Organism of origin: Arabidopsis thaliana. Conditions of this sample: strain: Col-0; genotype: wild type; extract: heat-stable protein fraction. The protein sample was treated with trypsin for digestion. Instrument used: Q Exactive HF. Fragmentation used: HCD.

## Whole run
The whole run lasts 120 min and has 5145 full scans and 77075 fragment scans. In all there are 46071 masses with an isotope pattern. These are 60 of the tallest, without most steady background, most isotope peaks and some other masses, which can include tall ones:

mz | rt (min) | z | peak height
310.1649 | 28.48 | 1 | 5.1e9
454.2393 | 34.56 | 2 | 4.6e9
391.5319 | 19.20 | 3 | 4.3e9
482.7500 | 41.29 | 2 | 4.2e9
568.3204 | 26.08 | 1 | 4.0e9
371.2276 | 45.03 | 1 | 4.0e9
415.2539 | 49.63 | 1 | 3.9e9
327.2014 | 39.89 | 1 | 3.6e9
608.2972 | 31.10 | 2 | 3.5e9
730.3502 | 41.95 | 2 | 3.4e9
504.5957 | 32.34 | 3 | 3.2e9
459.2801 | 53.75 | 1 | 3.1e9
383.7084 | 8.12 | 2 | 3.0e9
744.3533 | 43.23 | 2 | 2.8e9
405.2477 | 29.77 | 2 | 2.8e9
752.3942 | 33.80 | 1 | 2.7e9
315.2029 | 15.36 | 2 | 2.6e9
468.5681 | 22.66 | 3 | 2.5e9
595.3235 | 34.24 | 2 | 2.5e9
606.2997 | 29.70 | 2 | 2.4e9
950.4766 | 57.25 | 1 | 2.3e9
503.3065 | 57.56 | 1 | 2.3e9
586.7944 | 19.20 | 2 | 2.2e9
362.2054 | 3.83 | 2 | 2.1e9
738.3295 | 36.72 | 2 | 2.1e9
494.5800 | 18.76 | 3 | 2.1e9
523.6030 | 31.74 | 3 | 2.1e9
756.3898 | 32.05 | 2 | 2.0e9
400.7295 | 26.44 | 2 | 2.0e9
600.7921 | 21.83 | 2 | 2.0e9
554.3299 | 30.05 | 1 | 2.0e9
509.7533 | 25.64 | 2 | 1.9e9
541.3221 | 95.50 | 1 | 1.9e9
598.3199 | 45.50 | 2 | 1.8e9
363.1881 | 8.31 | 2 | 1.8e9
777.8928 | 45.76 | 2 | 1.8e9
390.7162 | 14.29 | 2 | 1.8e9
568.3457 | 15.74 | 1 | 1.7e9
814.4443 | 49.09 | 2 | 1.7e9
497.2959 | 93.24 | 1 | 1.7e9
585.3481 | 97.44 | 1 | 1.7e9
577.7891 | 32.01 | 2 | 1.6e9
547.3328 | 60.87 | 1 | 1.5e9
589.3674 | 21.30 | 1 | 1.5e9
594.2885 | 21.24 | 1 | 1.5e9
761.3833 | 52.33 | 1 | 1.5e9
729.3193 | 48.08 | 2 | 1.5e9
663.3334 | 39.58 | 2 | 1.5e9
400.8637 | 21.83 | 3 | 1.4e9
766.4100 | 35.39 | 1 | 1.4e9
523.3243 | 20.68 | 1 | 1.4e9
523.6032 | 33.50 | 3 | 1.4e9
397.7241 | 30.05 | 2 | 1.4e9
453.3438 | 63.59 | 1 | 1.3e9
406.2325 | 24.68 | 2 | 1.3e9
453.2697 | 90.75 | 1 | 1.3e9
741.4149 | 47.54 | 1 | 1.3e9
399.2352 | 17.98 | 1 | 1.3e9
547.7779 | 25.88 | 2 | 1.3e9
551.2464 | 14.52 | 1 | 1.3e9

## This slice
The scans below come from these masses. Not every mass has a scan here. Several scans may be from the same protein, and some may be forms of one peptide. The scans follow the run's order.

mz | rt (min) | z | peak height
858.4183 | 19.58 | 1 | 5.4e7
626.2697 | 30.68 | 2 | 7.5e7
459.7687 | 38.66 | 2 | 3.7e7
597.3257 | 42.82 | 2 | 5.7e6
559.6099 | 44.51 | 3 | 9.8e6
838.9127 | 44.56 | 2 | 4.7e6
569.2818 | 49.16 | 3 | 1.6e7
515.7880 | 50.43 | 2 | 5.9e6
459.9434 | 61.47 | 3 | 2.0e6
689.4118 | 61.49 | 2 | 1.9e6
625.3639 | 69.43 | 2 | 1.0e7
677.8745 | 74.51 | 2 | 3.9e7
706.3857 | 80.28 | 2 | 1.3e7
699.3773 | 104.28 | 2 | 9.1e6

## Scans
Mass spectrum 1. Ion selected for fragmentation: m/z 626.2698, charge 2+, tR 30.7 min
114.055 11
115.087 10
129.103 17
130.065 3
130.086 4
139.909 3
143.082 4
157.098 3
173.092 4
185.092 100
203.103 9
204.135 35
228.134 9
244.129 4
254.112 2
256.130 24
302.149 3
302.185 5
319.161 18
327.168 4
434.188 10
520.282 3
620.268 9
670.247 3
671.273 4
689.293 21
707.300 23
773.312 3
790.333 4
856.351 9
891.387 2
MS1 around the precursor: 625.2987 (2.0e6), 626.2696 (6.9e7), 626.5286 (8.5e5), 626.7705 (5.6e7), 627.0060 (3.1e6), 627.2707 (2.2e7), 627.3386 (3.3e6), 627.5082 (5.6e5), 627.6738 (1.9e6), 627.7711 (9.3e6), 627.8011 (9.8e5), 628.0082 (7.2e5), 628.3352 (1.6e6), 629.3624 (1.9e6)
Peak annotations: none made
Proposed peptide: none found

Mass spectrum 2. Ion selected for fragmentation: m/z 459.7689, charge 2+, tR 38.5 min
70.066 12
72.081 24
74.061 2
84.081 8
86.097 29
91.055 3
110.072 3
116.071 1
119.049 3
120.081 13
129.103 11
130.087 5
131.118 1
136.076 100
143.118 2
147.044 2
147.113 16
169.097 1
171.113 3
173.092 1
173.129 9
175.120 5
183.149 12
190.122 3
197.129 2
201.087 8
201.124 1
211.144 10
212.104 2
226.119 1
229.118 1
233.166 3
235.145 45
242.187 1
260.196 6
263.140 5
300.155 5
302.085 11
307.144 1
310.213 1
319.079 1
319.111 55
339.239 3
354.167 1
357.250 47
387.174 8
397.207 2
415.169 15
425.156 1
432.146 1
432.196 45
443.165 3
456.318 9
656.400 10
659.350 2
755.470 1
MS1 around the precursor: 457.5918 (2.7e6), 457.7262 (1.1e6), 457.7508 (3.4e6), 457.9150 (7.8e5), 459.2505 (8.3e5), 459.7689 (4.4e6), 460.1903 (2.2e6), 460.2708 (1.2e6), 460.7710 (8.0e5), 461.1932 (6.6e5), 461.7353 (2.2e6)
Peak annotations: 147.113 [y1], 260.196 [y2], 357.250 [y3], 456.318 [y4], 656.400 [y6], 755.470 [y7], 263.140 [b2], 129.103 [y1-H2O], 130.087 [y1-NH3], 242.187 [y2-H2O], 339.239 [y3-H2O], 235.145 [a2], 143.118 [internal-VA-CO], 171.113 [internal-VA], 173.092 [internal-AE-CO], 183.149 [internal-PL-CO], 197.129 [internal-VP], 201.087 [internal-AE], 201.124 [internal-EV-CO], 211.144 [internal-PL], 229.118 [internal-EV], 300.155 [internal-VAE], 310.213 [internal-VPL], 397.207 [internal-AEVP], 70.066 [imm. P], 72.081 [imm. V], 84.081 [imm. K-NH3], 86.097 [imm. L/I], 136.076 [imm. Y]
Proposed peptide: YVAEVPLK [0.99]
Source protein: F10B6.35 (Q9LQT7)

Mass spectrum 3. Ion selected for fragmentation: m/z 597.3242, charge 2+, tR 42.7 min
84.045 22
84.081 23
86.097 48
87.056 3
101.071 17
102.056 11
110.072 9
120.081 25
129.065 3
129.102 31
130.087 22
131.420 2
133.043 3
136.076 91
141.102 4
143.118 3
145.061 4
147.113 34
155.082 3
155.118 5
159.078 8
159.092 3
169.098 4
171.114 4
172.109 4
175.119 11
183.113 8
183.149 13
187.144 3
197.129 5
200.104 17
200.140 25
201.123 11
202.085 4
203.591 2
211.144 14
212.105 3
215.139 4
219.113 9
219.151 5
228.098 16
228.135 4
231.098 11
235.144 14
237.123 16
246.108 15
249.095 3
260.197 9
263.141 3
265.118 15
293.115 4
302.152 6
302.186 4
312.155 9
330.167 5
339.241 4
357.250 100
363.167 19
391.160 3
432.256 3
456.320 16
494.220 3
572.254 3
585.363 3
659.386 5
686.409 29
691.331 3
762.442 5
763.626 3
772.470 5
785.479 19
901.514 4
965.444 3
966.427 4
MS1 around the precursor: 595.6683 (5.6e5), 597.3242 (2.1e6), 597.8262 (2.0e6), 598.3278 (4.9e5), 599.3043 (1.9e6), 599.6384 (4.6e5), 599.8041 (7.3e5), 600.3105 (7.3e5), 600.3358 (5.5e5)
Peak annotations: 147.113 [y1], 260.197 [y2], 357.250 [y3], 456.320 [y4], 585.363 [y5], 686.409 [y6], 785.479 [y7], 145.061 [b2], 246.108 [b3], 129.102 [y1-H2O], 130.087 [y1-NH3], 339.241 [y3-H2O], 228.098 [b3-H2O], 391.160 [b4-H2O], 159.078 [internal-GT], 183.113 [internal-VT-H2O], 183.149 [internal-PL-CO], 197.129 [internal-VP], 201.123 [internal-VT], 211.144 [internal-PL], 231.098 [internal-TE], 235.144 [internal-YV-CO], 237.123 [internal-TY-CO], 263.141 [internal-YV], 265.118 [internal-TY], 312.155 [internal-VTE-H2O], 330.167 [internal-VTE], 84.045 [imm. E-H2O], 84.081 [imm. K-NH3], 86.097 [imm. L/I], 102.056 [imm. E], 136.076 [imm. Y]
Proposed peptide: SGTYVTEVPLK [0.99]
Source protein: a variant or close relative of F10B6.35 (Q9LQT7)

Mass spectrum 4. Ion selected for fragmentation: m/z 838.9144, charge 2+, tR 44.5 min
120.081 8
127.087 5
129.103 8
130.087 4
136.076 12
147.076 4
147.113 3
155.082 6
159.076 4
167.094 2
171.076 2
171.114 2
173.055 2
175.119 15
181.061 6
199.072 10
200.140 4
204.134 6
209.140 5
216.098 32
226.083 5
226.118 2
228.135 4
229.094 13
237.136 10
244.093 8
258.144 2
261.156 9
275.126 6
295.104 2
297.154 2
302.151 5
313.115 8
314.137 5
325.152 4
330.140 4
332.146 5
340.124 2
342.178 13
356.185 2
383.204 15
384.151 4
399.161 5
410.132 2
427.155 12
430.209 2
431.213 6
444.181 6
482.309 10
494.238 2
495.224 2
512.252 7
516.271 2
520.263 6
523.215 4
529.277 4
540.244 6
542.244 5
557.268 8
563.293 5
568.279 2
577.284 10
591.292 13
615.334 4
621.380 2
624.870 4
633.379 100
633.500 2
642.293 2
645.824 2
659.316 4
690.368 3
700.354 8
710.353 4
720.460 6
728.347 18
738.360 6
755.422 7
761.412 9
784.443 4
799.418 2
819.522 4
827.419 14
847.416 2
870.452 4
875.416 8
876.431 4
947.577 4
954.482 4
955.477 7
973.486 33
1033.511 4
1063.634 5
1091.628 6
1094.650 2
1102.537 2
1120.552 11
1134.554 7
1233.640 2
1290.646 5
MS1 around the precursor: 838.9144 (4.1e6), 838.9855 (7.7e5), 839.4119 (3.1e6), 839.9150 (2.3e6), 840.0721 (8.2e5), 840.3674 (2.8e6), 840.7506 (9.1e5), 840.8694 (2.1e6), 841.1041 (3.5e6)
Peak annotations: 147.076 [y1], 383.204 [y3], 520.263 [y4], 577.284 [y5], 690.368 [y6], 761.412 [y7], 876.431 [y8], 973.486 [y9], 1120.552 [y10], 1233.640 [y11], 216.098 [b2], 330.140 [b3], 444.181 [b4], 557.268 [b5], 228.135 [y2-H2O], 430.209 [y8-NH3^2], 955.477 [y9-H2O], 1102.537 [y10-H2O], 199.072 [b2-NH3], 313.115 [b3-NH3], 427.155 [b4-NH3], 540.244 [b5-NH3], 529.277 [a5], 332.146 [internal-GHH], 342.178 [internal-NNL], 431.213 [internal-GHHV], 591.292 [internal-PDAIGH], 120.081 [imm. F]
Proposed peptide: SQNNLFPDAIGHHVQ [0.99]
Source protein: F10B6.35 (Q9LQT7)

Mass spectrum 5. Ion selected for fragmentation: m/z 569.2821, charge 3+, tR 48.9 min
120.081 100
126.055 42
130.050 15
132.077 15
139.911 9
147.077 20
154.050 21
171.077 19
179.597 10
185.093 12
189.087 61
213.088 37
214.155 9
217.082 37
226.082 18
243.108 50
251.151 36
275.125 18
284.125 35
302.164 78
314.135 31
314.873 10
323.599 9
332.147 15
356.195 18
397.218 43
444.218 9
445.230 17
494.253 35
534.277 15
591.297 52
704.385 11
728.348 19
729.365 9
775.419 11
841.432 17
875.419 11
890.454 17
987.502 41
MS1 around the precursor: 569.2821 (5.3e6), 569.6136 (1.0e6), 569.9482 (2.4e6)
Peak annotations: 147.077 [y1], 397.218 [y3], 534.277 [y4], 591.297 [y5], 704.385 [y6], 775.419 [y7], 890.454 [y8], 987.502 [y9], 494.253 [y9^2], 217.082 [b2], 130.050 [y1-NH3], 189.087 [a2], 185.093 [internal-PD-CO], 213.088 [internal-PD], 243.108 [internal-NQ], 251.151 [internal-HI], 275.125 [internal-HH], 284.125 [internal-PDA], 332.147 [internal-GHH], 356.195 [internal-NQL], 445.230 [internal-IGHH], 120.081 [imm. F]
Proposed peptide: SENQLFPDAIGHHIQ [0.99]
Source protein: F10B6.35 (Q9LQT7)

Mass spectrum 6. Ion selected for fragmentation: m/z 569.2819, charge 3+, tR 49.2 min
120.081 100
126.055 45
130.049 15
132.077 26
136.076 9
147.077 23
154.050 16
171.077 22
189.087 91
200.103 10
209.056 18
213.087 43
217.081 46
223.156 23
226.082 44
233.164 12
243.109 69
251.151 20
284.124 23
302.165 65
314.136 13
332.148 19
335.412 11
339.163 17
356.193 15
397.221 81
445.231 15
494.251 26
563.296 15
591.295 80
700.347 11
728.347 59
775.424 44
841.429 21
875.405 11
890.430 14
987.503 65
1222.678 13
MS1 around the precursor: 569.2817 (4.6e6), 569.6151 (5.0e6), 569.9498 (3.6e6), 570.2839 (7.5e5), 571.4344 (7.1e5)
The same precursor as scan 5 and at about the same time. Shared peaks include that scan's b2, y1, y3, y5, y7, y9 and y9^2.
Peak annotations: 147.077 [y1], 397.221 [y3], 591.295 [y5], 775.424 [y7], 890.430 [y8], 987.503 [y9], 494.251 [y9^2], 217.081 [b2], 130.049 [y1-NH3], 189.087 [a2], 213.087 [internal-PD], 223.156 [internal-HI-CO], 243.109 [internal-NQ], 251.151 [internal-HI], 284.124 [internal-PDA], 332.148 [internal-GHH], 356.193 [internal-NQL], 445.231 [internal-IGHH], 120.081 [imm. F]
Proposed peptide: SENQLFPDAIGHHIQ [0.99]
Source protein: F10B6.35 (Q9LQT7)

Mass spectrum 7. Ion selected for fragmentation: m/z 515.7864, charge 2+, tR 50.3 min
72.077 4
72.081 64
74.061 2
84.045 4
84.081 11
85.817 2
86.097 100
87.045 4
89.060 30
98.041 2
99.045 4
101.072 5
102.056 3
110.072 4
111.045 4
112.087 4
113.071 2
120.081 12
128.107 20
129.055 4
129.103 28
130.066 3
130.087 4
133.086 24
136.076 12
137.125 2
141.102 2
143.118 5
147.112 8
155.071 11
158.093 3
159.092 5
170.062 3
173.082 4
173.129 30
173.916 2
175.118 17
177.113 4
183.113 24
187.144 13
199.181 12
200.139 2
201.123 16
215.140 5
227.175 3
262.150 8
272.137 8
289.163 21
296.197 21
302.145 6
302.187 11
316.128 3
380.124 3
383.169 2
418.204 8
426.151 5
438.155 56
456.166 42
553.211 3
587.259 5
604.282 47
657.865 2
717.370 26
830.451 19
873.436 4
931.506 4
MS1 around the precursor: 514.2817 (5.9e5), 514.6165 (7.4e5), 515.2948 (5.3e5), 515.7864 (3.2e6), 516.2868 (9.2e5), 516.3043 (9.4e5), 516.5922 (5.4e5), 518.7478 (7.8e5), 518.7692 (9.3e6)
Peak annotations: 175.118 [y1], 289.163 [y2], 418.204 [y3], 604.282 [y4], 717.370 [y5], 830.451 [y6], 931.506 [y7], 201.123 [b2], 158.093 [y1-NH3], 272.137 [y2-NH3], 587.259 [y4-NH3], 183.113 [b2-H2O], 296.197 [b3-H2O], 173.129 [a2], 187.144 [internal-TL-CO], 199.181 [internal-LI-CO], 215.140 [internal-TL], 227.175 [internal-LI], 316.128 [internal-WE], 72.081 [imm. V], 74.061 [imm. T], 84.045 [imm. E-H2O], 86.097 [imm. L/I], 102.056 [imm. E], 112.087 [imm. R-NH3], 159.092 [imm. W]
Proposed peptide: VTLIWENR [0.98]
Source protein: F10B6.35 (Q9LQT7)

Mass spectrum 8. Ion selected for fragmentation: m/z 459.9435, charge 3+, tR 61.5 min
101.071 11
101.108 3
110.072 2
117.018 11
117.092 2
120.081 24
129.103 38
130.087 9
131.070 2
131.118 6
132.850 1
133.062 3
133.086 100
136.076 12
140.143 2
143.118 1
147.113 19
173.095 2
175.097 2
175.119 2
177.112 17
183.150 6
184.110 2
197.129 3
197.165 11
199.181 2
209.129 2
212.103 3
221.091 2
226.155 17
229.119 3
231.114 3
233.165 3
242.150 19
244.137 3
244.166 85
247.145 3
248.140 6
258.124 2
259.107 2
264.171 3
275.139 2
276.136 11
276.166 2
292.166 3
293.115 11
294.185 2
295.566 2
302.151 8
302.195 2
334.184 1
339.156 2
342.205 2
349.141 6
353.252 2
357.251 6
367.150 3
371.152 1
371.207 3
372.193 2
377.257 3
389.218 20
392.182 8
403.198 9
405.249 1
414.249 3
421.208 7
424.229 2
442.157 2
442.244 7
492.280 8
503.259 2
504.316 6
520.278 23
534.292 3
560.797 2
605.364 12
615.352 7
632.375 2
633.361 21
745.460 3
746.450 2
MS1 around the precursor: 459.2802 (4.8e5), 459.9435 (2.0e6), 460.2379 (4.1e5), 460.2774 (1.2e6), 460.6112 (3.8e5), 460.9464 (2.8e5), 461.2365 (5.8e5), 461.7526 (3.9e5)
Peak annotations: 147.113 [y1], 244.166 [y2], 357.251 [y3], 504.316 [y4], 632.375 [y5], 745.460 [y6], 292.166 [b2], 421.208 [b3], 520.278 [b4], 633.361 [b5], 746.450 [b6], 129.103 [y1-H2O], 130.087 [y1-NH3], 226.155 [y2-H2O], 275.139 [b2-NH3], 403.198 [b3-H2O], 615.352 [b5-H2O], 101.108 [a1], 264.171 [a2], 492.280 [a4], 605.364 [a5], 342.205 [internal-EVI], 389.218 [internal-LQF], 392.182 [internal-YEV], 101.071 [imm. Q], 120.081 [imm. F], 136.076 [imm. Y]
Proposed peptide: KYEVILQFIPK [0.99]
Source protein: F10B6.35 (Q9LQT7)

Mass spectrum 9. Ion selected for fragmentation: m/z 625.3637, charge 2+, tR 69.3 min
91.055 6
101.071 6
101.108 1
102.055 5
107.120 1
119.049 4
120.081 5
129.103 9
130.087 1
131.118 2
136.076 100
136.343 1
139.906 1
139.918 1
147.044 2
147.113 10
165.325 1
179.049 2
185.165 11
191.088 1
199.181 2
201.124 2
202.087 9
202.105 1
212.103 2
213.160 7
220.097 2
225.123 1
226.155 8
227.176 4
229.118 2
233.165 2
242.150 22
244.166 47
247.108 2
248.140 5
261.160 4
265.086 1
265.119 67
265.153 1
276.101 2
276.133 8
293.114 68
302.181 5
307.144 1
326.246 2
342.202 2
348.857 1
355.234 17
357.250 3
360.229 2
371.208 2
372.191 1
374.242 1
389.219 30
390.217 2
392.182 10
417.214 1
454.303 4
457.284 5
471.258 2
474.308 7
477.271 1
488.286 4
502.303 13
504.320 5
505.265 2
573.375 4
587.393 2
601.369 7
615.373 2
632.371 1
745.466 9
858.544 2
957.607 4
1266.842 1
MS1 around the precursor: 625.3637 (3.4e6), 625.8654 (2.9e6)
Against scan 8, this peptide measures about 128.10 Da lighter. Recurring here: scan 8's y1, y2, y3, y4, y5 and y6. Shifted by that mass: that scan's b3 to 293.114 (b2 here), b4 to 392.182 (b3 here), b5 to 505.265 (b4 here).
Peak annotations: 147.113 [y1], 244.166 [y2], 357.250 [y3], 504.320 [y4], 632.371 [y5], 745.466 [y6], 858.544 [y7], 957.607 [y8], 293.114 [b2], 392.182 [b3], 505.265 [b4], 129.103 [y1-H2O], 130.087 [y1-NH3], 226.155 [y2-H2O], 265.119 [a2], 477.271 [a4], 185.165 [internal-VI-CO], 199.181 [internal-IL-CO], 201.124 [internal-EV-CO], 213.160 [internal-VI], 227.176 [internal-IL], 229.118 [internal-EV], 233.165 [internal-FI-CO], 242.150 [internal-LQ], 248.140 [internal-QF-CO], 261.160 [internal-FI], 276.133 [internal-QF], 326.246 [internal-VIL], 342.202 [internal-EVI], 355.234 [internal-ILQ], 389.219 [internal-LQF], 454.303 [internal-VILQ], 502.303 [internal-ILQF], 101.071 [imm. Q], 101.108 [imm. K], 102.055 [imm. E], 120.081 [imm. F], 136.076 [imm. Y]
Proposed peptide: YEVILQFIPK [0.99]
Source protein: F10B6.35 (Q9LQT7)

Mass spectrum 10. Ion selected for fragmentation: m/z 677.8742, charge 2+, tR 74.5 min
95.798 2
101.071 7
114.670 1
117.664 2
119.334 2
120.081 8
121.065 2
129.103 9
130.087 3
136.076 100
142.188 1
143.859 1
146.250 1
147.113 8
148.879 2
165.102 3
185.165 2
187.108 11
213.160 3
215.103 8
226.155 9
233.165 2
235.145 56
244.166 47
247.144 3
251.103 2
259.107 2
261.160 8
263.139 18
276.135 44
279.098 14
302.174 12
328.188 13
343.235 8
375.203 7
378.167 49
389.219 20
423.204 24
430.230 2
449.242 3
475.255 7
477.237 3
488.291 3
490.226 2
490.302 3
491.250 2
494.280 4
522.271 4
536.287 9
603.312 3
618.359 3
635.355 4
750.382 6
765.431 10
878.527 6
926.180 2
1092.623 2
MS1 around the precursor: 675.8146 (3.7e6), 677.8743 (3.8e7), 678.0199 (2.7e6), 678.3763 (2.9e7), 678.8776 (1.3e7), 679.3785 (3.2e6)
Peak annotations: 147.113 [y1], 244.166 [y2], 343.235 [y3], 490.302 [y4], 618.359 [y5], 765.431 [y6], 878.527 [y7], 1092.623 [y9], 263.139 [b2], 378.167 [b3], 477.237 [b4], 129.103 [y1-H2O], 130.087 [y1-NH3], 226.155 [y2-H2O], 235.145 [a2], 449.242 [a4], 185.165 [internal-VI-CO], 187.108 [internal-DV-CO], 213.160 [internal-VI], 215.103 [internal-DV], 233.165 [internal-IF-CO], 247.144 [internal-FV], 251.103 [internal-YD-CO], 261.160 [internal-IF], 276.135 [internal-FQ], 279.098 [internal-YD], 328.188 [internal-DVI], 375.203 [internal-QFV], 389.219 [internal-IFQ], 423.204 [internal-FQF], 475.255 [internal-DVIF], 488.291 [internal-VIFQ], 491.250 [internal-YDVI], 522.271 [internal-FQFV], 536.287 [internal-IFQF], 101.071 [imm. Q], 120.081 [imm. F], 136.076 [imm. Y]
Proposed peptide: VYDVIFQFVPK [0.99]
Source protein: F10B6.35 (Q9LQT7)

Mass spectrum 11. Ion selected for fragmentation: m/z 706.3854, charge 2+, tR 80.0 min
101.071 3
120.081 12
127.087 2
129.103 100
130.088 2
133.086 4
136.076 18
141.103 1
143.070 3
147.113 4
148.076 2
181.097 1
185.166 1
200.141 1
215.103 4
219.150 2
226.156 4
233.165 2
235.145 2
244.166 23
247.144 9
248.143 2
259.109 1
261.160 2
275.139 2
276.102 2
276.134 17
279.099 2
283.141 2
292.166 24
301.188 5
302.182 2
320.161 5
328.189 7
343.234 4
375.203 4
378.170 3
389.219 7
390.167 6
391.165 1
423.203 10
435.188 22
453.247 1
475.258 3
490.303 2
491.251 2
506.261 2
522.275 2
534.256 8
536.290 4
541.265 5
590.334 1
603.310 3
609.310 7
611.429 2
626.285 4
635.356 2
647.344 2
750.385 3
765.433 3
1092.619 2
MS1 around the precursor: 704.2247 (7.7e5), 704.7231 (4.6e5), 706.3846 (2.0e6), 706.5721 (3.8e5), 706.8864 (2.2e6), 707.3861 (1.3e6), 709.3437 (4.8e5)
Against scan 10, this peptide measures about 57.02 Da heavier. Shared peaks include scan 10's y1, y2, y3, y4, y6 and y9. Moved by the same mass: scan 10's b2 to 320.161, b3 to 435.188, b4 to 534.256.
Peak annotations: 147.113 [y1], 244.166 [y2], 343.234 [y3], 490.303 [y4], 765.433 [y6], 1092.619 [y9], 320.161 [b2], 435.188 [b3], 534.256 [b4], 647.344 [b5], 130.088 [y1-NH3], 226.156 [y2-H2O], 129.103 [a1], 292.166 [a2], 506.261 [a4], 215.103 [internal-DV], 219.150 [internal-FV-CO], 233.165 [internal-IF-CO], 247.144 [internal-FV], 261.160 [internal-IF], 276.134 [internal-FQ], 279.099 [internal-YD], 328.189 [internal-DVI], 375.203 [internal-QFV], 378.170 [internal-YDV], 389.219 [internal-IFQ], 423.203 [internal-FQF], 475.258 [internal-DVIF], 491.251 [internal-YDVI], 522.275 [internal-FQFV], 536.290 [internal-IFQF], 101.071 [imm. Q], 120.081 [imm. F], 136.076 [imm. Y]
Proposed peptide: [+57.0215]-VYDVIFQFVPK [0.75]; else none of these [0.25]
Source protein: F10B6.35 (Q9LQT7), if the peptide is right

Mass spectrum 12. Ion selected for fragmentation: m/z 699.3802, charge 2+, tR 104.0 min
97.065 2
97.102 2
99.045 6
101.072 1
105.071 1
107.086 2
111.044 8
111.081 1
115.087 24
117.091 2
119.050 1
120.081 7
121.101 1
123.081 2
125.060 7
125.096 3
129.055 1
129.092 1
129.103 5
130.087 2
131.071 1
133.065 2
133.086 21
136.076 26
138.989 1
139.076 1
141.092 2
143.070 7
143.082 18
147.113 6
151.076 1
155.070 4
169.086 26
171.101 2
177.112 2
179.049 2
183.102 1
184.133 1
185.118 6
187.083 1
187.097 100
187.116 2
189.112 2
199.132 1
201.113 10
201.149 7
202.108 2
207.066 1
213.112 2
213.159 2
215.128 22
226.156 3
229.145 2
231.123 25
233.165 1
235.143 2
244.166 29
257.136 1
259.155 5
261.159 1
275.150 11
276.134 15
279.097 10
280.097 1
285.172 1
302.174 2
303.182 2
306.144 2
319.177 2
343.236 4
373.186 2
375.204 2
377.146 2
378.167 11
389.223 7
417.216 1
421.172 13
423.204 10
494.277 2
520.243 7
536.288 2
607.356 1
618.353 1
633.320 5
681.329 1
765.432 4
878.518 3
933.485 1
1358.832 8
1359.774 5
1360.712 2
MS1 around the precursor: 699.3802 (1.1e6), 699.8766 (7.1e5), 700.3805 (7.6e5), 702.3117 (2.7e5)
Against scan 10, this peptide measures about 43.01 Da heavier. Shared peaks include that scan's y1, y2, y3, y6 and y7. Shifted by that mass: that scan's b2 to 306.144, b3 to 421.172, b4 to 520.243.
Peak annotations: 147.113 [y1], 244.166 [y2], 343.236 [y3], 765.432 [y6], 878.518 [y7], 143.082 [b1], 306.144 [b2], 421.172 [b3], 520.243 [b4], 633.320 [b5], 129.103 [y1-H2O], 130.087 [y1-NH3], 226.156 [y2-H2O], 115.087 [a1], 375.204 [internal-QFV], 378.167 [internal-YDV], 389.223 [internal-IFQ], 423.204 [internal-FQF], 536.288 [internal-IFQF], 101.072 [imm. Q], 120.081 [imm. F], 136.076 [imm. Y]
Proposed peptide: [+43.0058]-VYDVIFQFVPK [0.90]
Source protein: F10B6.35 (Q9LQT7)

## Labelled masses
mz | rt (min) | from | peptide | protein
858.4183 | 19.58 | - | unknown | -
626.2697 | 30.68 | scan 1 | unknown | -
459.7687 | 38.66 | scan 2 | YVAEVPLK | F10B6.35 (Q9LQT7)
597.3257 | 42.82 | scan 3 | SGTYVTEVPLK | a variant or close relative of F10B6.35 (Q9LQT7)
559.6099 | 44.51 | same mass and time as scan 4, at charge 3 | SQNNLFPDAIGHHVQ | F10B6.35 (Q9LQT7)
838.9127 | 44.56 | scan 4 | SQNNLFPDAIGHHVQ | F10B6.35 (Q9LQT7)
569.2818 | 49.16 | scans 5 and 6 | SENQLFPDAIGHHIQ | F10B6.35 (Q9LQT7)
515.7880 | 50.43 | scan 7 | VTLIWENR | F10B6.35 (Q9LQT7)
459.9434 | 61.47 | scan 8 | KYEVILQFIPK | F10B6.35 (Q9LQT7)
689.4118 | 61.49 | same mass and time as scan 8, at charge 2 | KYEVILQFIPK | F10B6.35 (Q9LQT7)
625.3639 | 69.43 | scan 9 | YEVILQFIPK | F10B6.35 (Q9LQT7)
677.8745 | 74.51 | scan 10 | VYDVIFQFVPK | F10B6.35 (Q9LQT7)
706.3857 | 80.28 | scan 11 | [+57.0215]-VYDVIFQFVPK (uncertain) | F10B6.35 (Q9LQT7), if the peptide is right
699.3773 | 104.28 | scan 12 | [+43.0058]-VYDVIFQFVPK | F10B6.35 (Q9LQT7)

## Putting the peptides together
- Scans 2, 3, 4, 5, 6, 7, 8, 9, 10 and 12: 8 peptides of F10B6.35 (Q9LQT7) or of its close relatives. Scan 11 may belong here too.